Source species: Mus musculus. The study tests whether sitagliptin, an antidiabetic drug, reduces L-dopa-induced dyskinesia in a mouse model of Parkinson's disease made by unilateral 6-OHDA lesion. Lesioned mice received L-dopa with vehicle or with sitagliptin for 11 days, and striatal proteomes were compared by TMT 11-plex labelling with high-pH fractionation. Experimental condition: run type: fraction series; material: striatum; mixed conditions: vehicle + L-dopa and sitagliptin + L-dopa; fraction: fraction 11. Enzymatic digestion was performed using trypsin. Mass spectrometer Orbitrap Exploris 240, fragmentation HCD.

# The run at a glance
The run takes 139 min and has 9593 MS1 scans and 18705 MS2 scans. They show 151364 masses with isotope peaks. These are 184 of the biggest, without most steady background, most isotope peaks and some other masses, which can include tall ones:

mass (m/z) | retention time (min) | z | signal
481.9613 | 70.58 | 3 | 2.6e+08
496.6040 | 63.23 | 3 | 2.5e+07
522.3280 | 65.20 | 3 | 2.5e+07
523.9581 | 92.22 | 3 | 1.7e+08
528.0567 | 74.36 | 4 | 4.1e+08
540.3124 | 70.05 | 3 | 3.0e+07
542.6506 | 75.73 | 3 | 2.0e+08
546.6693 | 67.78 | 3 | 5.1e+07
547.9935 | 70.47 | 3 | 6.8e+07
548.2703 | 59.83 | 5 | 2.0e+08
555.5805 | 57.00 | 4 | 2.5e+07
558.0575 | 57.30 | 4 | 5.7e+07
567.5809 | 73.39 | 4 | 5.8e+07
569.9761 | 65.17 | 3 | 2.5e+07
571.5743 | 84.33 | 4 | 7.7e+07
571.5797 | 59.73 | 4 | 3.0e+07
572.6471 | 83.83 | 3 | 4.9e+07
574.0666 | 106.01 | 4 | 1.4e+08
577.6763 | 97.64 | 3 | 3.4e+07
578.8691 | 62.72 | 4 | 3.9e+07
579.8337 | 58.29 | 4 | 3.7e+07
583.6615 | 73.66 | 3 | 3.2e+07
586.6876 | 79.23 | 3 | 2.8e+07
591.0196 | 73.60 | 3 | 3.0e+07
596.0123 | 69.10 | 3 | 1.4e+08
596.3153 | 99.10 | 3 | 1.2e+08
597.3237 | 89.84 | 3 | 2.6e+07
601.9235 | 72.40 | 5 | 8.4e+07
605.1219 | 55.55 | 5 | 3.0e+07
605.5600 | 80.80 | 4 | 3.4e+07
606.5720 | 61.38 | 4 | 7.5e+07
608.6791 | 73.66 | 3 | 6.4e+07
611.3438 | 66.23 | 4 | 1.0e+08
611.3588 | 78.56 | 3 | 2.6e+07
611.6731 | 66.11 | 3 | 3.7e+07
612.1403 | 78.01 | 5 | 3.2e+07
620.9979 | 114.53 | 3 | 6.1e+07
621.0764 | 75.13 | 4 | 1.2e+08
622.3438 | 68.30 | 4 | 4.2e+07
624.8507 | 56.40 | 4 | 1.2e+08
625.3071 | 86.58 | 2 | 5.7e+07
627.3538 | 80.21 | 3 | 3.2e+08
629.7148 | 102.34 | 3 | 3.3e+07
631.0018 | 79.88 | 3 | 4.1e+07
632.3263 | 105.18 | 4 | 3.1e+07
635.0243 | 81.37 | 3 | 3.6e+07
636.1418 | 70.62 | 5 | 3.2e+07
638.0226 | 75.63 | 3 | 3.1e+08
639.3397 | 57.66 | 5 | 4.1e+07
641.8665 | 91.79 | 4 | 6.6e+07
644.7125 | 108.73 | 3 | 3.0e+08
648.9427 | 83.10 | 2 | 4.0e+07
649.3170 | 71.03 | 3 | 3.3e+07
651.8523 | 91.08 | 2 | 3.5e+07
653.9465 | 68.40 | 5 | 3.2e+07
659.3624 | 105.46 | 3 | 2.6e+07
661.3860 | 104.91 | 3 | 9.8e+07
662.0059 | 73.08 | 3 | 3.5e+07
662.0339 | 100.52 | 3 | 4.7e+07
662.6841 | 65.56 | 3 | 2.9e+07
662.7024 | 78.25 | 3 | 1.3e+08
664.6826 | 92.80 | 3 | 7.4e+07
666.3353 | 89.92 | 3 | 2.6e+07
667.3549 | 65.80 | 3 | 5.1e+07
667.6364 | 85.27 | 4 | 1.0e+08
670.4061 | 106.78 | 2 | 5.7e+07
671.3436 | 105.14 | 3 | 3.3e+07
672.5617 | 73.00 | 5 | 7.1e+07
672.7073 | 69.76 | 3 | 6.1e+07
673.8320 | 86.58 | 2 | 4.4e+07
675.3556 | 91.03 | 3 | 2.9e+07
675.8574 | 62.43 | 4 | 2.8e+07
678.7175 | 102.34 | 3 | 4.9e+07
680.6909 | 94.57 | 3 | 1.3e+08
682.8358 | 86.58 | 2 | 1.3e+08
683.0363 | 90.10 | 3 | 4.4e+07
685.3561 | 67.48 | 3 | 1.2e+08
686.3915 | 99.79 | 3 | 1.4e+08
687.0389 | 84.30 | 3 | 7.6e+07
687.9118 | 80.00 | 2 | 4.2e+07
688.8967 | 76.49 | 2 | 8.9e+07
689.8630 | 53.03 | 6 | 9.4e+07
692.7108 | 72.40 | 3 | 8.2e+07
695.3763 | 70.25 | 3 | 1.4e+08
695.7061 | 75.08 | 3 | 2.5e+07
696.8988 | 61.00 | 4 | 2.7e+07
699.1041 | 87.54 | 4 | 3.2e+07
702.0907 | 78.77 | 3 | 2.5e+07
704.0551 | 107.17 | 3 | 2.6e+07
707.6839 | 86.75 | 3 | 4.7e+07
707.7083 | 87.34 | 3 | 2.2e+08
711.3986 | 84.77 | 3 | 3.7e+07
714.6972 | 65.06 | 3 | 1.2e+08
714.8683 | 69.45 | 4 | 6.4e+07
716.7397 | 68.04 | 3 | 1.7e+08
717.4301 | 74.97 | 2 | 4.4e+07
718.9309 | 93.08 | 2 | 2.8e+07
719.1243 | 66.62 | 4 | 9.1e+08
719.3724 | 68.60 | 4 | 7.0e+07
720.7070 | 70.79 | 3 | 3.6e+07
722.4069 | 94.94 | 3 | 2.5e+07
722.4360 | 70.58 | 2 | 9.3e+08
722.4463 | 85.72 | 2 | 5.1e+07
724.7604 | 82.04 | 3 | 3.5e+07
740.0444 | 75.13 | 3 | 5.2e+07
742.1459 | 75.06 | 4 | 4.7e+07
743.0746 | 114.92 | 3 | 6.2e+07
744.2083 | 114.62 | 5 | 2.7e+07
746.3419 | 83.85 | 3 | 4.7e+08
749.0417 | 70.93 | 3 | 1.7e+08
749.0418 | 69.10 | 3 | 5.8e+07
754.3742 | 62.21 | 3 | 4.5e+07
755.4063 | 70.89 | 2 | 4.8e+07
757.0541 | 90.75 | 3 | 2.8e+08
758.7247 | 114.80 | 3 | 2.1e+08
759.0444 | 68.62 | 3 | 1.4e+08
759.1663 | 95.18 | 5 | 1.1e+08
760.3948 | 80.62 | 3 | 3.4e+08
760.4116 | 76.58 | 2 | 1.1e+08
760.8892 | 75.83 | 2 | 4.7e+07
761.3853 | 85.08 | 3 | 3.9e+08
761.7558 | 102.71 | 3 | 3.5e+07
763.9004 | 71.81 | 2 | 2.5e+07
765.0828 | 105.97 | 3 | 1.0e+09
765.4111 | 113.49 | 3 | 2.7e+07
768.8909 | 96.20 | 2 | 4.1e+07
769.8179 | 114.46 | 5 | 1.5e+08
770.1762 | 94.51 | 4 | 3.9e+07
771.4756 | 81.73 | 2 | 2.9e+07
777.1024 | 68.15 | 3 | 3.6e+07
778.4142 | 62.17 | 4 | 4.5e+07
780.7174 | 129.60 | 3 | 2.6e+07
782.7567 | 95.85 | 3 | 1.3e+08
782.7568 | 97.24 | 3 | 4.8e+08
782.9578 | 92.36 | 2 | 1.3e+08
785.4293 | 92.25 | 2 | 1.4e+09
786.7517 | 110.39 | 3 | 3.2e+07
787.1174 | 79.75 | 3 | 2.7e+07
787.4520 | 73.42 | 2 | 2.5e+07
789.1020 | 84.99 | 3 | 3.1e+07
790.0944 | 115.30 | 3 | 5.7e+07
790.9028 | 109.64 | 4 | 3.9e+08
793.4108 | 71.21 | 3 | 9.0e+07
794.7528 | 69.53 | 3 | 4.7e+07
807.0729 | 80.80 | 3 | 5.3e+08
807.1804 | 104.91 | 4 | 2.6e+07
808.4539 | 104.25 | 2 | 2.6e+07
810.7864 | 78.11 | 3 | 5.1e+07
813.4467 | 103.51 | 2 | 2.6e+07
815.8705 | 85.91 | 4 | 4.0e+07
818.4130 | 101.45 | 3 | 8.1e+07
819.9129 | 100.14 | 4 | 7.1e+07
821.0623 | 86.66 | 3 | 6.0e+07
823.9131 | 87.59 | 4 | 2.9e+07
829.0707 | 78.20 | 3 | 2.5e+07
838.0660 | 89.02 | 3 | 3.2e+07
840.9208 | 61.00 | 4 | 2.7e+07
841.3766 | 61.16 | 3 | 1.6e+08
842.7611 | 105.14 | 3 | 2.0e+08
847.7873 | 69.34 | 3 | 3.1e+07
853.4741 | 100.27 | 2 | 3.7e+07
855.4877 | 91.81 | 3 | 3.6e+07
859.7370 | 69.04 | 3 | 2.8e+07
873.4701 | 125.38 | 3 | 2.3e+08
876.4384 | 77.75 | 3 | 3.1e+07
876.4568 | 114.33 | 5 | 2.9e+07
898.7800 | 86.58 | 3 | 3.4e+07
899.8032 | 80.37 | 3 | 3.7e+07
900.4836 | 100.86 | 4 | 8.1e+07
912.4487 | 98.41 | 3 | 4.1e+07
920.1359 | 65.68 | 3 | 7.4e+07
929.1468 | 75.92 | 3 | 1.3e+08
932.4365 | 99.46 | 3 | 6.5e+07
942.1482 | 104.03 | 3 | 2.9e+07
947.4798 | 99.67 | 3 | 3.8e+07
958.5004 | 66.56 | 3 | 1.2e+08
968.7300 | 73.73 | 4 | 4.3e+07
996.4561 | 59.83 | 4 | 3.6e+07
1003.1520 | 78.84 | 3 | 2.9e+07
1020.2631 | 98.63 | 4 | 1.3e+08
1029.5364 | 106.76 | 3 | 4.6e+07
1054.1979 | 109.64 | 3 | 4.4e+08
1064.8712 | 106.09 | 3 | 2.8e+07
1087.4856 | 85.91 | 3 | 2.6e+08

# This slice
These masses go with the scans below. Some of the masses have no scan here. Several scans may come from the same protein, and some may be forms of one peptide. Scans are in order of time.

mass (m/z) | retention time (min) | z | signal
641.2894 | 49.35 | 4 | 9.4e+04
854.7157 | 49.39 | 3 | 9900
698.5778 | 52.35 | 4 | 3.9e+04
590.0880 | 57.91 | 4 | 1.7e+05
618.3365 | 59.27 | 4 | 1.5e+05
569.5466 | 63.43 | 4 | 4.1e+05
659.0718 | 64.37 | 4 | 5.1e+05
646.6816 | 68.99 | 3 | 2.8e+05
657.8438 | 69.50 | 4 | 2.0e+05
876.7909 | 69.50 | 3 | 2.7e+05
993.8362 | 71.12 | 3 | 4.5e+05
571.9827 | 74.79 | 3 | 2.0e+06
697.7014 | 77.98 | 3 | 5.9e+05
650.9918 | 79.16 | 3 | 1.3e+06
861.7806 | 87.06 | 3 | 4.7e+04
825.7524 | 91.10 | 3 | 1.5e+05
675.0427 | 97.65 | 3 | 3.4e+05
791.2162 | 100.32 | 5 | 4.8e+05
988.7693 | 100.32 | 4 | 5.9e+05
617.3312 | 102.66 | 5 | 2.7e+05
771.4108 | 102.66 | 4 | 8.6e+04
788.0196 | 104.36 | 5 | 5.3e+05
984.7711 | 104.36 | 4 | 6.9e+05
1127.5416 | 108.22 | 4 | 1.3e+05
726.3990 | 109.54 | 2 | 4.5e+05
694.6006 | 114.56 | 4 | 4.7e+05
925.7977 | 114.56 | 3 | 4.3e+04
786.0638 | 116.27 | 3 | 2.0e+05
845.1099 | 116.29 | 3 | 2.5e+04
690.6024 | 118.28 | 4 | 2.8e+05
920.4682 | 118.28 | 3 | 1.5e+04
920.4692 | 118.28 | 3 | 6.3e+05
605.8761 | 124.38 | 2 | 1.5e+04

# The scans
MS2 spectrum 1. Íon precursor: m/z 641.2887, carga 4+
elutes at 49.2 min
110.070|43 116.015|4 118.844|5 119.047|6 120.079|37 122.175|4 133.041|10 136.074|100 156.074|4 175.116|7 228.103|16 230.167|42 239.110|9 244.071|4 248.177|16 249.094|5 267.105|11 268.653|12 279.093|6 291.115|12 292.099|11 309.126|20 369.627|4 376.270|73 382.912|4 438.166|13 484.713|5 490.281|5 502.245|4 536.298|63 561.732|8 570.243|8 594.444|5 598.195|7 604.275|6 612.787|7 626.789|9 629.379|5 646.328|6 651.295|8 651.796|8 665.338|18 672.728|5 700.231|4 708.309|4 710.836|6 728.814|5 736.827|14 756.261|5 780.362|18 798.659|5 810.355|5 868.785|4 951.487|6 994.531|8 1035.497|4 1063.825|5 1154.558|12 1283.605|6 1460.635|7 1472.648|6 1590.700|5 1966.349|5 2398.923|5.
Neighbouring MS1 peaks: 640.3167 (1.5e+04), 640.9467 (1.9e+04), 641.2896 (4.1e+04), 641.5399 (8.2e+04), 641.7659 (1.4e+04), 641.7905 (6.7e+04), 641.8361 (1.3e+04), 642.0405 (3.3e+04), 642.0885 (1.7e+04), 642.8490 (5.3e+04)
Ions assigned: 376.270 y1; 536.298 y2; 268.653 y2++; 665.338 y3; 780.362 y4; 309.126 b3; 438.166 b4; 598.195 b5; 756.261 b7; 570.243 b10++; 626.789 b11++; 1472.648 b13; 736.827 b13++; 810.355 b14++; 291.115 b3-H2O; 292.099 b3-NH3; 369.627 b7-H2O++; 561.732 b10-NH3++; 239.110 HE-CO internal; 249.094 HE-H2O internal; 267.105 HE internal; 279.093 YD internal; 110.070 immonium H; 120.079 immonium F; 133.041 immonium C(cam); 136.074 immonium Y; 230.167 tag ion
Assignment: GNHEC(cam)ASINRIYGFYDEC(cam)K(tmt)
Assignment confidence: 99%
Could also be: -
From: Serine/threonine-protein phosphatase PP1-alpha catalytic subunit (Ppp1ca, P62137) (or a close relative)

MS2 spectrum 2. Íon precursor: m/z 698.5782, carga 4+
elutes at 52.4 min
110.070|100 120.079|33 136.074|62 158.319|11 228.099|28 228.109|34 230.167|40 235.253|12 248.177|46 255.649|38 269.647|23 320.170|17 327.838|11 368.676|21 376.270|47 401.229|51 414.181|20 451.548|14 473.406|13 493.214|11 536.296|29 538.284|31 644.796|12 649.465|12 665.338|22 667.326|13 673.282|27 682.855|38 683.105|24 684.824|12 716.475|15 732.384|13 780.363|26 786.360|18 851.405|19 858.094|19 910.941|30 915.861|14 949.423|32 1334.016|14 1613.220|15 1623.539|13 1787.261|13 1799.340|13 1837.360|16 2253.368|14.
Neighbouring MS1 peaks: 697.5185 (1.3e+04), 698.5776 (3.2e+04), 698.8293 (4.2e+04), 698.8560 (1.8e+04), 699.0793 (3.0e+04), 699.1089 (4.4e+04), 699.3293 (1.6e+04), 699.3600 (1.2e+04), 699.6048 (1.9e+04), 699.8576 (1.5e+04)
Compared with scan 1, this peptide measures about 229.16 Da heavier. Recurring here: that scan's y1, y2, y3 and y4. Moved by the same mass, divided by the ion's charge: scan 1's b3 to 538.284, b4 to 667.326, b10++ to 684.824, b13++ to 851.405.
Ions assigned: 376.270 y1; 536.296 y2; 665.338 y3; 780.363 y4; 401.229 b2; 538.284 b3; 269.647 b3++; 667.326 b4; 414.181 b5++; 493.214 b7++; 684.824 b10++; 851.405 b13++; 110.070 immonium H; 120.079 immonium F; 136.074 immonium Y; 230.167 tag ion
Assignment: (tmt)-GNHEC(cam)ASINRIYGFYDEC(cam)K(tmt)
Assignment confidence: 99%
Could also be: -
From: Serine/threonine-protein phosphatase PP1-alpha catalytic subunit (Ppp1ca, P62137) (or a close relative)

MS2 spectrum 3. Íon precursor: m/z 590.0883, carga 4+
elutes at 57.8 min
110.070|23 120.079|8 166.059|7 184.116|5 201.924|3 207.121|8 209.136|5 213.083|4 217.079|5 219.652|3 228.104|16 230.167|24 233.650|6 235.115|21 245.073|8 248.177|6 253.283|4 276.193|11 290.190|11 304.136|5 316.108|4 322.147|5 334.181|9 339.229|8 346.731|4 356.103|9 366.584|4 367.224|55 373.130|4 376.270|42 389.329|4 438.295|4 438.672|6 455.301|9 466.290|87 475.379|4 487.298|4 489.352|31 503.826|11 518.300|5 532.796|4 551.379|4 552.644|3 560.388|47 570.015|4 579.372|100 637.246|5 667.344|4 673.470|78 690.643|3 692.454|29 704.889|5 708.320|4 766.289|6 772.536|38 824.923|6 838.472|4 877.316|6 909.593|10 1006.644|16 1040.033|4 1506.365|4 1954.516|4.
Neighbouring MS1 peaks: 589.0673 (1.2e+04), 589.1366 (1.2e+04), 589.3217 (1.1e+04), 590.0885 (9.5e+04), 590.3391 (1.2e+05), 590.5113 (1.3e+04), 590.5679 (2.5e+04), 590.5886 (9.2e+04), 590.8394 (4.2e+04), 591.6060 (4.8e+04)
Ions assigned: 376.270 y1; 489.352 y2; 560.388 y3; 673.470 y4; 772.536 y5; 909.593 y6; 455.301 y6++; 1006.644 y7; 503.826 y7++; 704.889 y11++; 367.224 b1; 184.116 b1++; 466.290 b2; 233.650 b2++; 579.372 b3; 290.190 b3++; 692.454 b4; 346.731 b4++; 532.796 b7++; 824.923 y13-NH3++; 667.344 b10-H2O++; 339.229 a1; 438.295 a2; 551.379 a3; 207.121 PH-CO internal; 217.079 ED-CO internal; 235.115 PH internal; 245.073 ED internal; 304.136 SPH-H2O internal; 316.108 DEA internal; 322.147 SPH internal; 334.181 PHV internal; 373.130 QED internal; 518.300 PHVLA internal; 110.070 immonium H; 230.167 tag ion
Assignment: (tmt)-HVLIQEDEASPHVLAIK(tmt)
Assignment confidence: 99%
Could also be: -
From: ADAM metallopeptidase with thrombospondin type 1 motif 3 (Adamts3, G3X9D2)

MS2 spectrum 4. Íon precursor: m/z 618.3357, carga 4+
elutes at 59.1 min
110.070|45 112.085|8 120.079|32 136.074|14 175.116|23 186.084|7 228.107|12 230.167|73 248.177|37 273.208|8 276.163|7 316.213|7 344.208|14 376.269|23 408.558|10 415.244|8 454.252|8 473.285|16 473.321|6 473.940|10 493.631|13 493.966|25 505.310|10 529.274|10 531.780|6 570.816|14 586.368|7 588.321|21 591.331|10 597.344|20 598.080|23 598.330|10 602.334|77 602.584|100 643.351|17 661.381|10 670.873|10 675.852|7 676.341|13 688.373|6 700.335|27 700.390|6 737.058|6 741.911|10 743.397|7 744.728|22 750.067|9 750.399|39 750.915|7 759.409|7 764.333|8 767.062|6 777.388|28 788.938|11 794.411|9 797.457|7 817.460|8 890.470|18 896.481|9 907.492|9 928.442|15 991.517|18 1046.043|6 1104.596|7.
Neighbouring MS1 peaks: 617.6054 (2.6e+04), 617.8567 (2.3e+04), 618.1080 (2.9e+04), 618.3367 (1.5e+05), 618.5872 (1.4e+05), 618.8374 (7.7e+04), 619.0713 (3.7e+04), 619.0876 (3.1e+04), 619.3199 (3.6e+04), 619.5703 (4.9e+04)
Ions assigned: 175.116 y1; 276.163 y2; 794.411 y6; 907.492 y7; 454.252 y7++; 493.631 y10+++; 797.457 y11++; 344.208 b1; 415.244 b2; 764.333 b5; 529.274 y4-NH3; 676.341 y5-NH3; 777.388 y6-NH3; 890.470 y7-NH3; 991.517 y8-NH3; 1104.596 y9-NH3; 788.938 y11-NH3++; 700.335 b5-CH4SO; 928.442 b7-CH4SO; 316.213 a1; 602.334 precursor-CH4SO++++; 586.368 IDK(tmt) internal; 112.085 immonium R-NH3; 120.079 immonium F; 230.167 tag ion; 602.584 precursor-CH4SO++++ iso1
Assignment: (tmt)-NASDM(ox)IDK(tmt)LTLTFNRTR
Assignment confidence: 99%
Could also be: -
From: ATP synthase F(1) complex subunit gamma, mitochondrial (Atp5f1c, Q91VR2)

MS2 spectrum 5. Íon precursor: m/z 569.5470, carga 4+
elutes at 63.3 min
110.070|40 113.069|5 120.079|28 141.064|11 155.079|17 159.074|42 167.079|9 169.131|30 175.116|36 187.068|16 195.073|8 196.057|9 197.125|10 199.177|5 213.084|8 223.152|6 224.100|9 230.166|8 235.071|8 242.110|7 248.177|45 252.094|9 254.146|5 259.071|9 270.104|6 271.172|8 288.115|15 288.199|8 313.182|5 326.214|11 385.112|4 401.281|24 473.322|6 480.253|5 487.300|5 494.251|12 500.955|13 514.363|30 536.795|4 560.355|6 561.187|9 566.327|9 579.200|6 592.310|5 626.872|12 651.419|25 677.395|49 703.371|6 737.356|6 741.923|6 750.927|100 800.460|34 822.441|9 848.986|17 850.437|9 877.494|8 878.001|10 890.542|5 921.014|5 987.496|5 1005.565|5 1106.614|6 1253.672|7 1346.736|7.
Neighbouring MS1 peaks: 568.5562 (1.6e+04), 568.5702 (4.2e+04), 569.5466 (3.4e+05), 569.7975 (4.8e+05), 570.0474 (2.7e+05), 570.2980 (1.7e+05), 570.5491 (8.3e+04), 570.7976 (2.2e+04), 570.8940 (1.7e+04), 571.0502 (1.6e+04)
Ions assigned: 175.116 y1; 288.199 y2; 401.281 y3; 514.363 y4; 651.419 y5; 326.214 y5++; 271.172 y2-NH3; 890.542 y8-H2O; 1005.565 y9-H2O; 1106.614 y10-H2O; 1253.672 y11-H2O; 224.100 SGP-H2O internal; 242.110 SGP internal; 254.146 GPV internal; 110.070 immonium H; 120.079 immonium F; 230.166 tag ion
Assignment: (tmt)-TGEM(ox)SGPVFTDSGIHIILR
Assignment confidence: 90%
Could also be: -
From: Peptidyl-prolyl cis-trans isomerase NIMA-interacting 1 (Pin1, Q9QUR7)

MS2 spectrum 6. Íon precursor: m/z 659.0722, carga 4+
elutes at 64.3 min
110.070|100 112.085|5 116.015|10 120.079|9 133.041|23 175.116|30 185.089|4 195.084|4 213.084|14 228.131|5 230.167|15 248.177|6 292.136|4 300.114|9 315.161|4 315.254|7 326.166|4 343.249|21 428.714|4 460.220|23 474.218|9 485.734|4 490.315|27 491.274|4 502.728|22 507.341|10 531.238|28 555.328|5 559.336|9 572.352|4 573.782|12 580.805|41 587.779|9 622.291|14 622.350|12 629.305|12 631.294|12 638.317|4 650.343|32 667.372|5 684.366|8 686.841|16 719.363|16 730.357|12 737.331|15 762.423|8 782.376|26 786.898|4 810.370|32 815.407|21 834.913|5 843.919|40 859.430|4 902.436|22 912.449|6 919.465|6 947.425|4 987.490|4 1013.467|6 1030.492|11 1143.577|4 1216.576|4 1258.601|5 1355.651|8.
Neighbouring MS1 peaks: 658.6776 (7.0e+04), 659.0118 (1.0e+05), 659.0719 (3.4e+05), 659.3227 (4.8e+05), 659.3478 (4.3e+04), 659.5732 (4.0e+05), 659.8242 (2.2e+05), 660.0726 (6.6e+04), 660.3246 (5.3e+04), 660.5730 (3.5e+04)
Ions assigned: 175.116 y1; 572.352 y4; 919.465 y7; 580.805 y9++; 638.317 y10++; 686.841 y11++; 730.357 y12++; 786.898 y13++; 815.407 y14++; 843.919 y15++; 912.449 y16++; 343.249 b1; 490.315 b2; 650.343 b3; 810.370 b4; 947.425 b5; 474.218 b5++; 502.728 b6++; 531.238 b7++; 587.779 b8++; 631.294 b9++; 737.331 b11++; 555.328 y4-NH3; 684.366 y5-NH3; 902.436 y7-NH3; 1030.492 y8-NH3; 1143.577 y9-NH3; 1258.601 y10-NH3; 1355.651 y11-NH3; 834.913 y15-H2O++; 622.291 b9-H2O++; 315.254 a1; 622.350 a3; 782.376 a4; 185.089 SP internal; 195.084 HG internal; 213.084 PD internal; 228.131 GGL internal; 300.114 SPD internal; 315.161 GGLS internal; 326.166 PDL internal; 110.070 immonium H; 112.085 immonium R-NH3; 120.079 immonium F; 133.041 immonium C(cam); 230.167 tag ion
Assignment: (tmt)-IFC(cam)C(cam)HGGLSPDLQSMEQIRR
Assignment confidence: 99%
Could also be: -
From: Serine/threonine-protein phosphatase PP1-alpha catalytic subunit (Ppp1ca, P62137) (or a close relative)

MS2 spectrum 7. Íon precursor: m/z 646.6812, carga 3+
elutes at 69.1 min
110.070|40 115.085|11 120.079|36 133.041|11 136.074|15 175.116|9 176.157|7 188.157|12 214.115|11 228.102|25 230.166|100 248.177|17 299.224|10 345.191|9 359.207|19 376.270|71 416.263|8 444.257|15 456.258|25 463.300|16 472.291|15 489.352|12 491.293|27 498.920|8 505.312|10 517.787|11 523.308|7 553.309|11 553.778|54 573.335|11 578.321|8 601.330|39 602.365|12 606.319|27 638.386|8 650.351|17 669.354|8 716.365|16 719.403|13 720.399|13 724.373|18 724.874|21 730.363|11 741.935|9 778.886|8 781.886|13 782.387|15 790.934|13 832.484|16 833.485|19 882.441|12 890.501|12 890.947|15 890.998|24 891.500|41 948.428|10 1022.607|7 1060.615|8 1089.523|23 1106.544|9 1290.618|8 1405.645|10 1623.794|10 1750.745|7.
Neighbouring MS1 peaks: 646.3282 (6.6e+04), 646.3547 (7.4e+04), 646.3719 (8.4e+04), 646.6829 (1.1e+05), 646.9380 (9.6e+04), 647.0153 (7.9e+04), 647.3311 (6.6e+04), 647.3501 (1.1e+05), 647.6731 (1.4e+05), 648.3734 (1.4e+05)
Ions assigned: 376.270 y1; 491.293 y2; 606.319 y3; 719.403 y4; 832.484 y5; 669.354 y9++; 359.207 b1; 472.291 b2; 601.330 b3; 1106.544 b7; 553.778 b7++; 724.373 b10++; 781.886 b11++; 724.874 y10-H2O++; 1089.523 b7-NH3; 573.335 a3; 120.079 immonium F; 230.166 tag ion; 782.387 b11++ iso1
Assignment: (tmt)-ELEFRSDLIDDK(tmt)
Assignment confidence: 99%
Could also be: -
From: Vacuolar protein sorting-associated protein 8 homolog (Vps8, Q0P5W1)

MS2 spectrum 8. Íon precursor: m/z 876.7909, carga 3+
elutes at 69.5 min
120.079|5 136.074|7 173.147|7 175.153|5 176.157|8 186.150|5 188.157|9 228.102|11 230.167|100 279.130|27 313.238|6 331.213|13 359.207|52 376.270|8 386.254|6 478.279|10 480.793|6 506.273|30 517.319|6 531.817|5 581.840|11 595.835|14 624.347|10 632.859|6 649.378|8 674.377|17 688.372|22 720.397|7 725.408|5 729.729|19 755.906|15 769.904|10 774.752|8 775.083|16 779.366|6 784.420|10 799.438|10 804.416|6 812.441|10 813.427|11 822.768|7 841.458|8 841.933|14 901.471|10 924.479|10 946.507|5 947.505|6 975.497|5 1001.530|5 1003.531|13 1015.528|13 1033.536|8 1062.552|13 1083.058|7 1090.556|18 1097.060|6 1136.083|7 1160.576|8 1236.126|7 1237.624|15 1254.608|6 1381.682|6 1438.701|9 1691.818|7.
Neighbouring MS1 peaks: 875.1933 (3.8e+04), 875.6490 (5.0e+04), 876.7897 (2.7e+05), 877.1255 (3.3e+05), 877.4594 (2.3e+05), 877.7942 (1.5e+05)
Ions assigned: 279.130 y2; 799.438 y4; 946.507 y5; 1003.531 y6; 1090.556 y7; 1381.682 y9; 1438.701 y10; 359.207 b1; 506.273 b2; 480.793 b4++; 595.835 b6++; 624.347 b7++; 688.372 b8++; 769.904 b9++; 813.427 b10++; 841.933 b11++; 804.416 b10-H2O++; 331.213 a1; 478.279 a2; 649.378 SGFK(tmt) internal; 725.408 GFK(tmt)Y internal; 120.079 immonium F; 136.074 immonium Y; 230.167 tag ion; 947.505 y5 iso1
Assignment: (tmt)-EFPK(tmt)TEGQYSGFK(tmt)YPY
Assignment confidence: 99%
Could also be: -
From: P2X purinoceptor 7 (P2rx7, Q9Z1M0)

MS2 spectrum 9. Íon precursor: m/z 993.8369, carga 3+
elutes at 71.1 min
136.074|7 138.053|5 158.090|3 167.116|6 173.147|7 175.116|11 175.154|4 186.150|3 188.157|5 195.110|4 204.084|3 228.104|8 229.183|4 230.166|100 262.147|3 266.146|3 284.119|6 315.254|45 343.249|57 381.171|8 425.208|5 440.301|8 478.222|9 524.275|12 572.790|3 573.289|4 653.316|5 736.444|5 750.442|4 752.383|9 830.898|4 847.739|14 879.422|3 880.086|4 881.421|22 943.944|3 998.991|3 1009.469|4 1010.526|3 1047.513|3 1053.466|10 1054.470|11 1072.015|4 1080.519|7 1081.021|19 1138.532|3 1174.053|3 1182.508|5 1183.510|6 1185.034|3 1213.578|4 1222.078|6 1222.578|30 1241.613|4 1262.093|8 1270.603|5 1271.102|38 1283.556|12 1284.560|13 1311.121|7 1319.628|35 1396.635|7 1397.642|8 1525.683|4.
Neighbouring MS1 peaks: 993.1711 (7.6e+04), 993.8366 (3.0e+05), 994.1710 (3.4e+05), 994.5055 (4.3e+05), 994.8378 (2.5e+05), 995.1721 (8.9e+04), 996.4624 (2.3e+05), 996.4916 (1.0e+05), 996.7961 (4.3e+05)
Ions assigned: 175.116 y1; 262.147 y2; 425.208 y3; 524.275 y4; 653.316 y5; 752.383 y6; 881.421 y7; 1053.466 y9; 1182.508 y10; 1283.556 y11; 1396.635 y12; 1525.683 y13; 998.991 y15++; 1080.519 y16++; 1222.078 y19++; 1270.603 y20++; 343.249 b1; 440.301 b2; 158.090 y1-NH3; 1072.015 y16-NH3++; 1262.093 y20-NH3++; 315.254 a1; 266.146 PPA internal; 284.119 PAD internal; 381.171 PPAD internal; 478.222 PPPAD internal; 136.074 immonium Y; 230.166 tag ion; 1054.470 y9 iso1; 1183.510 y10 iso1; 1284.560 y11 iso1; 1397.642 y12 iso1
Assignment: (tmt)-LPPPADYNK(tmt)EITEGDEVEVYSR
Assignment confidence: 99%
Could also be: -
From: RNA-binding protein FXR2 (Fxr2, Q9WVR4)

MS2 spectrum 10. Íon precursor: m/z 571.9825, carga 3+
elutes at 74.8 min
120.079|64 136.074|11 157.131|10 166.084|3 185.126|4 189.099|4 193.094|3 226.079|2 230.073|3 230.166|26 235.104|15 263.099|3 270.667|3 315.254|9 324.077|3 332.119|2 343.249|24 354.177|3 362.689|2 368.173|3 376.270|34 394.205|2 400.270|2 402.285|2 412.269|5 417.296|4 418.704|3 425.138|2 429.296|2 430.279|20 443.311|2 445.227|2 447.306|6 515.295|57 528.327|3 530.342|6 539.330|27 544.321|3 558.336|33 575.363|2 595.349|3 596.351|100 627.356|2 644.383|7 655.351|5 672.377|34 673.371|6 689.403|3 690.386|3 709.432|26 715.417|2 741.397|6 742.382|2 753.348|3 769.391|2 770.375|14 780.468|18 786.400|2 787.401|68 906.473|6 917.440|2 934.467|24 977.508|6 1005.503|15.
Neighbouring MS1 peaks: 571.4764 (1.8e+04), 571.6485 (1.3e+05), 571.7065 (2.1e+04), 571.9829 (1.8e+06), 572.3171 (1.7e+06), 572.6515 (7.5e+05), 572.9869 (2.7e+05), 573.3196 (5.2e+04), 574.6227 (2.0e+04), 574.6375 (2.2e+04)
Ions assigned: 376.270 y1; 539.330 y2; 596.351 y3; 709.432 y4; 780.468 y5; 343.249 b1; 430.279 b2; 558.336 b3; 672.377 b4; 787.401 b5; 934.467 b6; 1005.503 b7; 412.269 b2-H2O; 655.351 b4-NH3; 769.391 b5-H2O; 770.375 b5-NH3; 917.440 b6-NH3; 315.254 a1; 402.285 a2; 530.342 a3; 644.383 a4; 906.473 a6; 977.508 a7; 157.131 AL-CO internal; 185.126 AL internal; 230.073 NN(deam) internal; 235.104 N(deam)F-CO internal; 263.099 N(deam)F internal; 120.079 immonium F; 136.074 immonium Y; 230.166 tag ion
Assignment: (tmt)-LSQNN(deam)FALGYK(tmt)
Assignment confidence: 90%
Could also be: (tmt)-LSQN(deam)NFALGYK(tmt) (prob. 10%)
Positional isomers that this scan does not fully resolve.
From: Non-selective voltage-gated ion channel VDAC3 (Vdac3, Q60931)

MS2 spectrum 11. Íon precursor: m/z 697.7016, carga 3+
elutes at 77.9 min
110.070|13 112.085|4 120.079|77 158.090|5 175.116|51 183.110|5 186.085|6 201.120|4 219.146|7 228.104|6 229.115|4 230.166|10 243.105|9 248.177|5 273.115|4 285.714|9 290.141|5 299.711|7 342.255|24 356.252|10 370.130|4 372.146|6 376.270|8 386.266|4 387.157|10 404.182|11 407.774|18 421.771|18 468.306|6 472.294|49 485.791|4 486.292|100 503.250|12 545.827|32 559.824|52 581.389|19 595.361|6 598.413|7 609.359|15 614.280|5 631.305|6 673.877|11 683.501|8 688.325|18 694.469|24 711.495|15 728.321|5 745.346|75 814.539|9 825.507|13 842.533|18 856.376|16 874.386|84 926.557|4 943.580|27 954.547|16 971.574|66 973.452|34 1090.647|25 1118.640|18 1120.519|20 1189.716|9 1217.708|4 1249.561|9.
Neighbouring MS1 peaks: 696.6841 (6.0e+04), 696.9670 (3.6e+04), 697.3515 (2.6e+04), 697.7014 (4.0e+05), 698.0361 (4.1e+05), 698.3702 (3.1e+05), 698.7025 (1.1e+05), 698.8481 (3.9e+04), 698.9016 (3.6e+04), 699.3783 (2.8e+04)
Ions assigned: 175.116 y1; 290.141 y2; 404.182 y3; 503.250 y4; 631.305 y5; 688.325 y6; 745.346 y7; 874.386 y8; 973.452 y9; 1120.519 y10; 1249.561 y11; 386.266 b1; 598.413 b3; 299.711 b3++; 711.495 b4; 356.252 b4++; 842.533 b5; 421.771 b5++; 971.574 b6; 486.292 b6++; 1118.640 b7; 559.824 b7++; 1217.708 b8; 609.359 b8++; 673.877 b9++; 158.090 y1-NH3; 273.115 y2-NH3; 387.157 y3-NH3; 614.280 y5-NH3; 728.321 y7-NH3; 856.376 y8-H2O; 468.306 b2-NH3; 581.389 b3-NH3; 694.469 b4-NH3; 825.507 b5-NH3; 954.547 b6-NH3; 683.501 a4; 814.539 a5; 943.580 a6; 1090.647 a7; 1189.716 a8; 186.085 GQ internal; 201.120 VE-CO internal; 229.115 VE internal; 243.105 GGQ internal; 372.146 EGGQ internal; 112.085 immonium R-NH3; 120.079 immonium F; 230.166 tag ion
Assignment: (tmt)-RVLLMEFVEGGQVNDR
Assignment confidence: 99%
Could also be: -
From: AarF domain-containing protein kinase 1 (Adck1, Q9D0L4)

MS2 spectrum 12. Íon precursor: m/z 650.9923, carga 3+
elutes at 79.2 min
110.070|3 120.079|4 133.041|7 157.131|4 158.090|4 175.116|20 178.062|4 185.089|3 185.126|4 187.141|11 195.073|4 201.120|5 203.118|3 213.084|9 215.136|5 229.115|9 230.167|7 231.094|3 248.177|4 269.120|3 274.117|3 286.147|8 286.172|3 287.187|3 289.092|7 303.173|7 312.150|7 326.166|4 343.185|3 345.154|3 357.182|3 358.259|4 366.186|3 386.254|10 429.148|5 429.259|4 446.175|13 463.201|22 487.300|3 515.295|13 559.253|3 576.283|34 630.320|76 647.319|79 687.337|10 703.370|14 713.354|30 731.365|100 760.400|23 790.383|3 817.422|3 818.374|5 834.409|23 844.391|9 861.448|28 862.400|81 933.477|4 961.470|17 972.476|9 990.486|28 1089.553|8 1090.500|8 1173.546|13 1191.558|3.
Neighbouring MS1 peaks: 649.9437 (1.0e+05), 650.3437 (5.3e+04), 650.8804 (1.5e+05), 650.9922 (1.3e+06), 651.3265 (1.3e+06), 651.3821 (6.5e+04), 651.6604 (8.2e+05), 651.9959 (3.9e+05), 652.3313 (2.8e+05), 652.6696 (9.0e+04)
Ions assigned: 175.116 y1; 303.173 y2; 463.201 y3; 576.283 y4; 647.319 y5; 760.400 y6; 861.448 y7; 990.486 y8; 1089.553 y9; 287.187 b1; 386.254 b2; 515.295 b3; 630.320 b4; 731.365 b5; 862.400 b6; 961.470 b7; 1191.558 b9; 158.090 y1-NH3; 286.147 y2-NH3; 446.175 y3-NH3; 559.253 y4-NH3; 972.476 y8-H2O; 713.354 b5-H2O; 844.391 b6-H2O; 1173.546 b9-H2O; 358.259 a2; 487.300 a3; 703.370 a5; 834.409 a6; 933.477 a7; 157.131 IA-CO internal; 185.126 IA internal; 187.141 TI-CO internal; 201.120 VE-CO internal; 213.084 ET-H2O internal; 215.136 TI internal; 229.115 VE internal; 231.094 ET internal; 274.117 LC(cam) internal; 286.172 TIA internal; 289.092 C(cam)Q internal; 345.154 ALC(cam) internal; 133.041 immonium C(cam); 230.167 tag ion
Assignment: (tmt)-GVEDTMVETIALC(cam)QR
Assignment confidence: 99%
Could also be: -
From: Vacuolar protein sorting-associated protein 8 homolog (Vps8, Q0P5W1)

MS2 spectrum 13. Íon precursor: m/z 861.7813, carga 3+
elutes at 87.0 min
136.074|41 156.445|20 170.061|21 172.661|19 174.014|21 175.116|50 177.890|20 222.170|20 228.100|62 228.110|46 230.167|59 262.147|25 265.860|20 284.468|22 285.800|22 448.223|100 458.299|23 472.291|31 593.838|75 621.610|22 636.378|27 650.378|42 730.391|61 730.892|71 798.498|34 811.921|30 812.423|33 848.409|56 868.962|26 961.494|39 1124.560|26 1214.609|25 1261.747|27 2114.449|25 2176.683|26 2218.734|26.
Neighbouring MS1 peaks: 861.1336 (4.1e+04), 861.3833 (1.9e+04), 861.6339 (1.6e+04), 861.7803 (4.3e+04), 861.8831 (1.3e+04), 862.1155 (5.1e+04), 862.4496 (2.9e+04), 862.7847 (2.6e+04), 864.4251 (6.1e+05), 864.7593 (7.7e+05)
Ions assigned: 175.116 y1; 262.147 y2; 448.223 y3; 848.409 y7; 961.494 y8; 1124.560 y9; 472.291 b2; 593.838 b6++; 650.378 b7++; 730.391 b8++; 811.921 b9++; 136.074 immonium Y; 230.167 tag ion; 730.892 b8++ iso1; 812.423 b9++ iso1
Assignment: (tmt)-IEK(tmt)NNELC(cam)YLATIDWSR
Assignment confidence: 99%
Could also be: -
From: Insulin receptor (Insr, P15208)

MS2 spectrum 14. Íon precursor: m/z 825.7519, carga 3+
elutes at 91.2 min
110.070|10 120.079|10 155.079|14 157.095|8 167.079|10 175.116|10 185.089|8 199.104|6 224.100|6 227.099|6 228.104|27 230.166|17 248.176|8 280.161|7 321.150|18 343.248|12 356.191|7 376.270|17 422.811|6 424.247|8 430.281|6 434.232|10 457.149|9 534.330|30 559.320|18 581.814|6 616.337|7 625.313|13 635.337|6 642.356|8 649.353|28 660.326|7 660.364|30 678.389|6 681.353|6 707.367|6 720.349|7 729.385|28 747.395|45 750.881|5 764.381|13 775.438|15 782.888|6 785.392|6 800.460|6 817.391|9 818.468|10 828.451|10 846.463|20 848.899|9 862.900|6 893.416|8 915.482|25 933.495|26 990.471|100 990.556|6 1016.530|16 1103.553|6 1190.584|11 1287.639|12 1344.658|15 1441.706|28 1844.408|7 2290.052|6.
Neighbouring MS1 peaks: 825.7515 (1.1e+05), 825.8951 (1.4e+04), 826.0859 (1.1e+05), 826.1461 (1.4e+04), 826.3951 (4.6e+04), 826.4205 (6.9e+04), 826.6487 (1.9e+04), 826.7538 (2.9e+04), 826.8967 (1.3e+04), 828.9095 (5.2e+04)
Ions assigned: 175.116 y1; 534.330 y4; 649.353 y5; 764.381 y6; 893.416 y7; 990.471 y8; 1103.553 y9; 1190.584 y10; 1287.639 y11; 1344.658 y12; 1441.706 y13; 343.248 b1; 430.281 b2; 559.320 b3; 660.364 b4; 747.395 b5; 846.463 b6; 933.495 b7; 642.356 b4-H2O; 729.385 b5-H2O; 828.451 b6-H2O; 915.482 b7-H2O; 1016.530 b8-H2O; 818.468 a6; 155.079 PG internal; 157.095 PS-CO internal; 167.079 PS-H2O internal; 185.089 PS internal; 199.104 TP internal; 227.099 PE internal; 457.149 PEDD internal; 120.079 immonium F; 230.166 tag ion
Assignment: (tmt)-ISETSVSTPGPSLPEDDVFLR
Assignment confidence: 99%
Could also be: -
From: Protein Shroom1 (Shroom1, Q5SX79)

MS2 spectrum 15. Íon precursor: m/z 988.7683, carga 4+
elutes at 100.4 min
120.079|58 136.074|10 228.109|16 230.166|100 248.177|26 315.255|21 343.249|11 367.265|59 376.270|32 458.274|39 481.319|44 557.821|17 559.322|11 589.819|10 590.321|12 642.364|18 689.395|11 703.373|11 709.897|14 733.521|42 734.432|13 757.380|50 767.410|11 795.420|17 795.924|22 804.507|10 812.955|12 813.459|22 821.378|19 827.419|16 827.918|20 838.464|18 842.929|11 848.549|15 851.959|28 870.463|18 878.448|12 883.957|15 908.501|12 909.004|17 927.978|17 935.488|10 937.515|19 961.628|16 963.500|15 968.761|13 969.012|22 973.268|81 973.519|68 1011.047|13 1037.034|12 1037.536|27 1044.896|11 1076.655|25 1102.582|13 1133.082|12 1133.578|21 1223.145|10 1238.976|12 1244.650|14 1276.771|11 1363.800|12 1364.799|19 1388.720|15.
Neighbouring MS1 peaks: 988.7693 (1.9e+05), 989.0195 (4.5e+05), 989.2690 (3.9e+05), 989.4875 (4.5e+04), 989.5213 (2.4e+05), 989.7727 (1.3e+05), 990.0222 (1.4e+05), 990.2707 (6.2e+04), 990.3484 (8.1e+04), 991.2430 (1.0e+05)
Ions assigned: 376.270 y1; 733.521 y2; 367.265 y2++; 848.549 y3; 961.628 y4; 481.319 y4++; 1076.655 y5; 1276.771 y7; 1363.800 y8; 812.955 y10++; 870.463 y11++; 1037.034 y14++; 343.249 b1; 458.274 b2; 559.322 b3; 821.378 b5; 589.819 b6++; 827.419 b11++; 883.957 b12++; 969.012 b14++; 757.380 b5-CH4SO; 315.255 a1; 120.079 immonium F; 136.074 immonium Y; 230.166 tag ion; 590.321 b6++ iso1; 813.459 y10++ iso1; 827.918 b11++ iso1; 1037.536 y14++ iso1; 1364.799 y8 iso1
Assignment: (tmt)-LDTM(ox)DK(tmt)PAYSGLLGFEDNFSSLDLDK(tmt)K(tmt)
Assignment confidence: 99%
Could also be: -
From: Inositol polyphosphate 5-phosphatase OCRL (Ocrl, Q6NVF0)

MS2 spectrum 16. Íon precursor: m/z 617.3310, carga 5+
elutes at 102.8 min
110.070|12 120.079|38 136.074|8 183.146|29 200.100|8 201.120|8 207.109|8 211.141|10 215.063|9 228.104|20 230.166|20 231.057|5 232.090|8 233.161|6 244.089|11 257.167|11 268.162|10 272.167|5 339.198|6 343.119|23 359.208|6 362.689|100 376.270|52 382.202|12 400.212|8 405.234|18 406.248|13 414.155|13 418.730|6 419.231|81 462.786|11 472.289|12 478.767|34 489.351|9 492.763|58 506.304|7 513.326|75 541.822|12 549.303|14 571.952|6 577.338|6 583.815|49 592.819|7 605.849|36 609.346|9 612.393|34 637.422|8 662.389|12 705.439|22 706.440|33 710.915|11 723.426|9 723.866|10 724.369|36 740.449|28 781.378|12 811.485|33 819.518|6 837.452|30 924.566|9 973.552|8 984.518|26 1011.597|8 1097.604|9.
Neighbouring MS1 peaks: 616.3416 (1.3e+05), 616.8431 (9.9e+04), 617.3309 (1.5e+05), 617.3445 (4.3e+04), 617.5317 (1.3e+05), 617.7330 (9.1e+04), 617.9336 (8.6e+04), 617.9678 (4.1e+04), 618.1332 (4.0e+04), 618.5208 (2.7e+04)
Ions assigned: 376.270 y1; 513.326 y2; 257.167 y2++; 612.393 y3; 740.449 y4; 811.485 y5; 406.248 y5++; 924.566 y6; 462.786 y6++; 1011.597 y7; 506.304 y7++; 541.822 y8++; 577.338 y9++; 605.849 y10++; 662.389 y11++; 710.915 y12++; 359.208 b1; 472.289 b2; 609.346 b3; 724.369 b4; 362.689 b4++; 837.452 b5; 419.231 b5++; 984.518 b6; 492.763 b6++; 1097.604 b7; 549.303 b7++; 592.819 b8++; 723.866 b10++; 781.378 b11++; 723.426 y4-NH3; 583.815 b8-H2O++; 183.146 PL-CO internal; 200.100 AQ internal; 201.120 LS internal; 211.141 PL internal; 231.057 DD internal; 268.162 PLG internal; 339.198 PLGA internal; 400.212 SLAQ internal; 110.070 immonium H; 120.079 immonium F; 230.166 tag ion
Assignment: (tmt)-EIHDLFLSFDDTPLGAASLAQVHK(tmt)
Assignment confidence: 99%
Could also be: -
From: AarF domain-containing protein kinase 1 (Adck1, Q9D0L4)

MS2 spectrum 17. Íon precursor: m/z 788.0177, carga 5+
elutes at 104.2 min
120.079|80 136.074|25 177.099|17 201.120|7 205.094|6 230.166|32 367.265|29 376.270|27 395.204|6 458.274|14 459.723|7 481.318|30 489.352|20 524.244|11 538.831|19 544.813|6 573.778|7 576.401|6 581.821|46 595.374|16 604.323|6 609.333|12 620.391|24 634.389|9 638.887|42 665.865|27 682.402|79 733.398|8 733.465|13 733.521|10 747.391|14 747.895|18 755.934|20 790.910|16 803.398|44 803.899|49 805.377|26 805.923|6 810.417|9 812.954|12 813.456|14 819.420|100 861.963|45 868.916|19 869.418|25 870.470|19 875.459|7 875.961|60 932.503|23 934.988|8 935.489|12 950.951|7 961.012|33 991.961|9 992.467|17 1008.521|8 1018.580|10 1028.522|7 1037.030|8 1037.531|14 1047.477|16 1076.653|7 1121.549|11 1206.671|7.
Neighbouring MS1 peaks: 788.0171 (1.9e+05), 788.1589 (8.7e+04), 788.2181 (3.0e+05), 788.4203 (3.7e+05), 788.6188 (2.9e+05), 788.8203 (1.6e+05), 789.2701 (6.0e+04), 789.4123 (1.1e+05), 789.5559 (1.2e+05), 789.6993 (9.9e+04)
Against scan 15, this peptide measures about 15.99 Da lighter. Recurring here: that scan's y1, y2, y2++, y4++, y5, y10++, y11++ and y14++. Shifted by that mass, divided by the ion's charge: that scan's b5 to 805.377, b6++ to 581.821, b11++ to 819.420, b12++ to 875.961, b14++ to 961.012.
Ions assigned: 376.270 y1; 733.521 y2; 367.265 y2++; 481.318 y4++; 1076.653 y5; 538.831 y5++; 595.374 y6++; 638.887 y7++; 682.402 y8++; 755.934 y9++; 812.954 y10++; 870.470 y11++; 934.988 y12++; 1008.521 y13++; 1037.030 y14++; 458.274 b2; 805.377 b5; 581.821 b6++; 665.865 b8++; 747.391 b9++; 790.910 b10++; 819.420 b11++; 875.961 b12++; 932.503 b13++; 961.012 b14++; 861.963 y11-NH3++; 1028.522 y14-NH3++; 810.417 b11-H2O++; 177.099 GF-CO internal; 201.120 SL internal; 205.094 GF internal; 604.323 MDK(tmt) internal; 120.079 immonium F; 136.074 immonium Y; 230.166 tag ion; 747.895 b9++ iso1; 813.456 y10++ iso1; 935.489 y12++ iso1; 1037.531 y14++ iso1
Assignment: (tmt)-LDTMDK(tmt)PAYSGLLGFEDNFSSLDLDK(tmt)K(tmt)
Assignment confidence: 99%
Could also be: -
From: Inositol polyphosphate 5-phosphatase OCRL (Ocrl, Q6NVF0)

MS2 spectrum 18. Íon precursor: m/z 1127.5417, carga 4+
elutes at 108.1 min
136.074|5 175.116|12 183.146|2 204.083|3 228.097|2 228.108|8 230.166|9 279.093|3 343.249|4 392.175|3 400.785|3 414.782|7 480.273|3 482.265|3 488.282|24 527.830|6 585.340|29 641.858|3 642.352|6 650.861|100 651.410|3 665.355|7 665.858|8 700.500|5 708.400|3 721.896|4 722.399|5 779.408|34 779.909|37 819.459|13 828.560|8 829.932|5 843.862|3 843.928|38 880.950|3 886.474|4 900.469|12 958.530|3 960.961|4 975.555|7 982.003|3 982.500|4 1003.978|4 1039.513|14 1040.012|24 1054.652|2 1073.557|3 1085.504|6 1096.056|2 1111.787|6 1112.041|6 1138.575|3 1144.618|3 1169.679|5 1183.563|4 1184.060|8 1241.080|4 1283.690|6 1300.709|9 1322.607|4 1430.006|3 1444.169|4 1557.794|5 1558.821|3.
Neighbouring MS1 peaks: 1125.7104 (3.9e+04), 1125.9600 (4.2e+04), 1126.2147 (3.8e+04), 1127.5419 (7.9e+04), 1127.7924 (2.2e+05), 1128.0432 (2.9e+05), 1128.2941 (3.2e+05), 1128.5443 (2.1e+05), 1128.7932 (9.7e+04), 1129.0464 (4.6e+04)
Ions assigned: 175.116 y1; 819.459 y7; 975.555 y8; 488.282 y8++; 1300.709 y11; 650.861 y11++; 1003.978 y17++; 1085.504 y18++; 343.249 b1; 700.500 b2; 828.560 b3; 414.782 b3++; 1054.652 b5; 527.830 b5++; 1169.679 b6; 585.340 b6++; 665.355 b7++; 721.896 b8++; 779.408 b9++; 843.928 b10++; 900.469 b11++; 982.003 b12++; 1039.513 b13++; 1096.056 b14++; 958.530 y8-NH3; 1073.557 y9-NH3; 1283.690 y11-NH3; 641.858 y11-H2O++; 642.352 y11-NH3++; 279.093 YD internal; 392.175 LYD internal; 482.265 PLDR internal; 136.074 immonium Y; 230.166 tag ion; 665.858 b7++ iso1; 722.399 b8++ iso1; 779.909 b9++ iso1; 982.500 b12++ iso1; 1040.012 b13++ iso1
Assignment: (tmt)-LK(tmt)QPEDC(cam)LDELYDIM(ox)YSC(cam)WSADPLDRPTFSVLR
Assignment confidence: 99%
Could also be: -
From: Tyrosine-protein kinase Mer (Mertk, Q60805)

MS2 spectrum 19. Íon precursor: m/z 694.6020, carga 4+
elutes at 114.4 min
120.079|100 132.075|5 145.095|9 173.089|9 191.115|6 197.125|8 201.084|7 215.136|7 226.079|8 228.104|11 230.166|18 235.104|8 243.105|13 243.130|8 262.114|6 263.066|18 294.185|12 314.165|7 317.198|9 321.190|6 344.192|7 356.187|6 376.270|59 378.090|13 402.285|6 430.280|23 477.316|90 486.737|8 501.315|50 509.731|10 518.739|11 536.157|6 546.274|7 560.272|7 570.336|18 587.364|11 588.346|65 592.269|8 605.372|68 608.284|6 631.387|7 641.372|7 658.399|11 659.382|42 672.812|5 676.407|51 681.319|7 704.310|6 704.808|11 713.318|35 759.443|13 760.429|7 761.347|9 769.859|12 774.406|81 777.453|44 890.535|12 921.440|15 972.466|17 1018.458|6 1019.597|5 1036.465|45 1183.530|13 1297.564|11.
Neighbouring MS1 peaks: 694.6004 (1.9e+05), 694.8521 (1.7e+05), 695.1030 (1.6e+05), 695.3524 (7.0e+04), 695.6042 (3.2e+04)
Ions assigned: 376.270 y1; 477.316 y2; 605.372 y3; 676.407 y4; 777.453 y5; 890.535 y6; 317.198 b1; 430.280 b2; 501.315 b3; 588.346 b4; 659.382 b5; 774.406 b6; 921.440 b7; 1036.465 b8; 1183.530 b9; 1297.564 b10; 587.364 y3-H2O; 294.185 y3-H2O++; 658.399 y4-H2O; 759.443 y5-H2O; 760.429 y5-NH3; 1019.597 y7-H2O; 570.336 b4-H2O; 641.372 b5-H2O; 972.466 b8-CH4SO; 1018.458 b8-H2O; 402.285 a2; 631.387 a5; 145.095 TA-CO internal; 173.089 TA internal; 197.125 LT-H2O internal; 201.084 EA internal; 215.136 LT internal; 243.105 NQ internal; 243.130 LE internal; 262.114 FN internal; 263.066 DM(ox) internal; 314.165 LEA internal; 356.187 NQL internal; 378.090 DM(ox)D internal; 120.079 immonium F; 230.166 tag ion
Assignment: (tmt)-SIASADM(ox)DFNQLEAFLTAQTK(tmt)
Assignment confidence: 99%
Could also be: -
From: COMM domain-containing protein 1 (Commd1, Q8K4M5)

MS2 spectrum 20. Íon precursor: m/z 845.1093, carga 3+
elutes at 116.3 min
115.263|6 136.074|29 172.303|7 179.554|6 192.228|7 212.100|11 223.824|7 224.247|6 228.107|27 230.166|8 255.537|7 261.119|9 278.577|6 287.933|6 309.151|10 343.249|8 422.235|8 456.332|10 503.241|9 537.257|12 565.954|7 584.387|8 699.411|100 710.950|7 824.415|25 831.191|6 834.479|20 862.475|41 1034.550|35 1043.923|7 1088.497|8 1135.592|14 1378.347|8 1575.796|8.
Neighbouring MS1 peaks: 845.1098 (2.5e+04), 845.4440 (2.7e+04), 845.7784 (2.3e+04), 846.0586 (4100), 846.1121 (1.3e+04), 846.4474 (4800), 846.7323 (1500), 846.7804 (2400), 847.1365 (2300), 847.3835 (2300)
Ions assigned: 824.415 y6; 1034.550 y8; 1135.592 y9; 343.249 b1; 456.332 b2; 584.387 b3; 699.411 b4; 862.475 b5; 834.479 a5; 212.100 PN internal; 261.119 YP internal; 309.151 PPN internal; 422.235 PPNL internal; 503.241 PYLE internal; 537.257 PPNLD internal; 136.074 immonium Y; 230.166 tag ion
Assignment: (tmt)-LLQDYPPNLDTPLPYLEFR
Assignment confidence: 90%
Could also be: -
From: SH3 and multiple ankyrin repeat domains protein 3 (Shank3, Q4ACU6)

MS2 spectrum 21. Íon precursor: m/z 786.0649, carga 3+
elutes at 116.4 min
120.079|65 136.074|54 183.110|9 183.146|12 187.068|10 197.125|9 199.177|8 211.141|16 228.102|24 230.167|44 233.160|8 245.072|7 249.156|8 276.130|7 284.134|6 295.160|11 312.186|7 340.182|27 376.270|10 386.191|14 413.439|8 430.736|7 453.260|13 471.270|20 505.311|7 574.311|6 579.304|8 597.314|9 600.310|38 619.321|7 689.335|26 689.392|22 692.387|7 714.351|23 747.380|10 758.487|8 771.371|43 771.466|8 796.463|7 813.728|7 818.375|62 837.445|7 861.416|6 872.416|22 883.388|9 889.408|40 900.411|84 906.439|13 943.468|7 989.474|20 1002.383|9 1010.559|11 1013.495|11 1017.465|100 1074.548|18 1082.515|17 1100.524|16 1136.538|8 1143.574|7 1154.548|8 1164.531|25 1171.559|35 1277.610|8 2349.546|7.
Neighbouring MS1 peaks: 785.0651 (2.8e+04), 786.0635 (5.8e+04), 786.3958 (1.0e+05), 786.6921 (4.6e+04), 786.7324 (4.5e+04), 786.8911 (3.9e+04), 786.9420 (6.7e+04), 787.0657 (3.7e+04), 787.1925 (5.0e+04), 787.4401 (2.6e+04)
Ions assigned: 471.270 b3; 600.310 b4; 714.351 b5; 771.371 b6; 900.411 b7; 1013.495 b8; 1100.524 b9; 1171.559 b10; 453.260 b3-H2O; 883.388 b7-NH3; 1082.515 b9-H2O; 872.416 a7; 340.182 PLE internal; 597.314 PLELGS internal; 230.167 tag ion
Assignment: (tmt)-GPSENGELSAPLELGSLVN(deam)GVS
Assignment confidence: 85%
Could also be: -
From: RNA-binding protein FXR2 (Fxr2, Q9WVR4)

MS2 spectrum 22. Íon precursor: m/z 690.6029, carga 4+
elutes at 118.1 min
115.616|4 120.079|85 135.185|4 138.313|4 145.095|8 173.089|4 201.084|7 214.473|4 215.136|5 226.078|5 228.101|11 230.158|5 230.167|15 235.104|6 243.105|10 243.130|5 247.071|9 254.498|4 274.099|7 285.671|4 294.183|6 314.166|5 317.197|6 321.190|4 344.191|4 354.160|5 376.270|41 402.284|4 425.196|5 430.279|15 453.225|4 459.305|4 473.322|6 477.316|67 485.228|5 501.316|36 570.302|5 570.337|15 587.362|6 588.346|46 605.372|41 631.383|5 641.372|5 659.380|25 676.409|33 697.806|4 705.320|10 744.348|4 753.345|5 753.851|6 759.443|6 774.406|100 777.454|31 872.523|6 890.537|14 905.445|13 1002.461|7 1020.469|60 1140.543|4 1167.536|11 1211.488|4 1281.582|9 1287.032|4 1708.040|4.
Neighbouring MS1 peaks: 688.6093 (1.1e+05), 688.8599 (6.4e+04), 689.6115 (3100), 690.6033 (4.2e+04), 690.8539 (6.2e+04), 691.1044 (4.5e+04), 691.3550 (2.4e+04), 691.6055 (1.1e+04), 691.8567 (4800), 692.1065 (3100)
Relative to scan 19, this peptide measures about 16.00 Da lighter. Recurring here: scan 19's b5, b6, y1, y2, y3, y4, y5 and y6. Moved by the same mass: scan 19's b7 to 905.445, b8 to 1020.469, b9 to 1167.536, b10 to 1281.582.
Ions assigned: 376.270 y1; 477.316 y2; 605.372 y3; 676.409 y4; 777.454 y5; 890.537 y6; 317.197 b1; 430.279 b2; 501.316 b3; 588.346 b4; 659.380 b5; 774.406 b6; 905.445 b7; 1020.469 b8; 1167.536 b9; 1281.582 b10; 459.305 y2-H2O; 230.158 y2-H2O++; 587.362 y3-H2O; 294.183 y3-H2O++; 759.443 y5-H2O; 872.523 y6-H2O; 570.337 b4-H2O; 641.372 b5-H2O; 1002.461 b8-H2O; 402.284 a2; 473.322 a3; 631.383 a5; 145.095 TA-CO internal; 173.089 TA internal; 201.084 EA internal; 215.136 LT internal; 243.105 NQ internal; 243.130 LE internal; 247.071 DM internal; 274.099 SAD internal; 314.166 LEA internal; 485.228 NQLE internal; 120.079 immonium F; 230.167 tag ion
Assignment: (tmt)-SIASADMDFNQLEAFLTAQTK(tmt)
Assignment confidence: 99%
Could also be: -
From: COMM domain-containing protein 1 (Commd1, Q8K4M5)

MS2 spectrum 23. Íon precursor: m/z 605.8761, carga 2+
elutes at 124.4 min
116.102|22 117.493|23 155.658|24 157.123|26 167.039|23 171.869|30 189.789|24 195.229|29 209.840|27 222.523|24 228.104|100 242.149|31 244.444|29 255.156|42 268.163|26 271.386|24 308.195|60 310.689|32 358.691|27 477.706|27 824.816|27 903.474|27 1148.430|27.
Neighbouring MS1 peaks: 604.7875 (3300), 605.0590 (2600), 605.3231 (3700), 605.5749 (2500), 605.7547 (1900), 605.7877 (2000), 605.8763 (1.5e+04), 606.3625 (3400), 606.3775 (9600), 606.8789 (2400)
Ions assigned: no assignments
Assignment: no reliable match

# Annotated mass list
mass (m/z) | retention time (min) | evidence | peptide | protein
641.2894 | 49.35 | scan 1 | GNHEC(cam)ASINRIYGFYDEC(cam)K(tmt) | Ppp1ca (or a close relative)
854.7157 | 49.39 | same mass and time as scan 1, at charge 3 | GNHEC(cam)ASINRIYGFYDEC(cam)K(tmt) | Ppp1ca (or a close relative)
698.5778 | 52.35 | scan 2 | (tmt)-GNHEC(cam)ASINRIYGFYDEC(cam)K(tmt) | Ppp1ca (or a close relative)
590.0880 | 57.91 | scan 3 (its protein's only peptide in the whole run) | (tmt)-HVLIQEDEASPHVLAIK(tmt) | Adamts3 (rests on one peptide)
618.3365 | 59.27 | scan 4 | (tmt)-NASDM(ox)IDK(tmt)LTLTFNRTR | Atp5f1c
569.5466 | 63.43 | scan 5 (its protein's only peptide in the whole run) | (tmt)-TGEM(ox)SGPVFTDSGIHIILR | Pin1 (rests on one peptide)
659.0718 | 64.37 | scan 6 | (tmt)-IFC(cam)C(cam)HGGLSPDLQSMEQIRR | Ppp1ca (or a close relative)
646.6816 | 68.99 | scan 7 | (tmt)-ELEFRSDLIDDK(tmt) | Vps8
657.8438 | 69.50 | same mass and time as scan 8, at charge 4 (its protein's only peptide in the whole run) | (tmt)-EFPK(tmt)TEGQYSGFK(tmt)YPY | P2rx7 (rests on one peptide)
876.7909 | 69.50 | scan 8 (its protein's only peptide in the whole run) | (tmt)-EFPK(tmt)TEGQYSGFK(tmt)YPY | P2rx7 (rests on one peptide)
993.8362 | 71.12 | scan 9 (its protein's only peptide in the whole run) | (tmt)-LPPPADYNK(tmt)EITEGDEVEVYSR | Fxr2 (rests on one peptide)
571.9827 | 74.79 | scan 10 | (tmt)-LSQNN(deam)FALGYK(tmt) (site uncertain) | Vdac3
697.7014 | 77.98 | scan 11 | (tmt)-RVLLMEFVEGGQVNDR | Adck1
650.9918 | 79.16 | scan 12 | (tmt)-GVEDTMVETIALC(cam)QR | Vps8
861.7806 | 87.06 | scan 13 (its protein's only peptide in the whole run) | (tmt)-IEK(tmt)NNELC(cam)YLATIDWSR | Insr (rests on one peptide)
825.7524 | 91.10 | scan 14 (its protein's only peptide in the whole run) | (tmt)-ISETSVSTPGPSLPEDDVFLR | Shroom1 (rests on one peptide)
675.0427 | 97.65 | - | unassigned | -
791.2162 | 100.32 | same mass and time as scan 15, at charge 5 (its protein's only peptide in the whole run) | (tmt)-LDTM(ox)DK(tmt)PAYSGLLGFEDNFSSLDLDK(tmt)K(tmt) | Ocrl (rests on one peptide)
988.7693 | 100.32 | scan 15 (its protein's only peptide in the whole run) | (tmt)-LDTM(ox)DK(tmt)PAYSGLLGFEDNFSSLDLDK(tmt)K(tmt) | Ocrl (rests on one peptide)
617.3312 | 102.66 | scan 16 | (tmt)-EIHDLFLSFDDTPLGAASLAQVHK(tmt) | Adck1
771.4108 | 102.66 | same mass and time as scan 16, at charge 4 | (tmt)-EIHDLFLSFDDTPLGAASLAQVHK(tmt) | Adck1
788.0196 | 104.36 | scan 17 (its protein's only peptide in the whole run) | (tmt)-LDTMDK(tmt)PAYSGLLGFEDNFSSLDLDK(tmt)K(tmt) | Ocrl (rests on one peptide)
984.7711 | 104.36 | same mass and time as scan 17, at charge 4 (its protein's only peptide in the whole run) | (tmt)-LDTMDK(tmt)PAYSGLLGFEDNFSSLDLDK(tmt)K(tmt) | Ocrl (rests on one peptide)
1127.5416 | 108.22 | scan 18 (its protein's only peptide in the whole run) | (tmt)-LK(tmt)QPEDC(cam)LDELYDIM(ox)YSC(cam)WSADPLDRPTFSVLR | Mertk (rests on one peptide)
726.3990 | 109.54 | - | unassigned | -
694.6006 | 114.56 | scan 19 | (tmt)-SIASADM(ox)DFNQLEAFLTAQTK(tmt) | Commd1
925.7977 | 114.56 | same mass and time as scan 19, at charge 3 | (tmt)-SIASADM(ox)DFNQLEAFLTAQTK(tmt) | Commd1
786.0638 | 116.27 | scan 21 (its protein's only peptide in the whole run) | (tmt)-GPSENGELSAPLELGSLVN(deam)GVS | Fxr2 (rests on one peptide)
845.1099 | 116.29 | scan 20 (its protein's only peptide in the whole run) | (tmt)-LLQDYPPNLDTPLPYLEFR | Shank3 (rests on one peptide)
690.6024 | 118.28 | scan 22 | (tmt)-SIASADMDFNQLEAFLTAQTK(tmt) | Commd1
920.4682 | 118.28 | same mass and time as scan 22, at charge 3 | (tmt)-SIASADMDFNQLEAFLTAQTK(tmt) | Commd1
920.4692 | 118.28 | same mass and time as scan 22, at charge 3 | (tmt)-SIASADMDFNQLEAFLTAQTK(tmt) | Commd1
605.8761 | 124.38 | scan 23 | unassigned | -

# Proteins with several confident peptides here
- Scans 1, 2 and 6: 2 peptides of Serine/threonine-protein phosphatase PP1-alpha catalytic subunit (Ppp1ca, P62137). These scans cover residues 123-141 and 169-188 of its 330 residues. Each could also come from a close relative.
- Scans 7 and 12: 2 peptides of Vacuolar protein sorting-associated protein 8 homolog (Vps8, Q0P5W1). These scans cover residues 44-55 and 1113-1127 of its 1427 residues.
- Scans 9 and 21: 2 peptides of RNA-binding protein FXR2 (Fxr2, Q9WVR4). These scans cover residues 59-80 and 652-673 of its 673 residues.
- Scans 11 and 16: 2 peptides of AarF domain-containing protein kinase 1 (Adck1, Q9D0L4). These scans cover residues 141-164 and 259-274 of its 525 residues.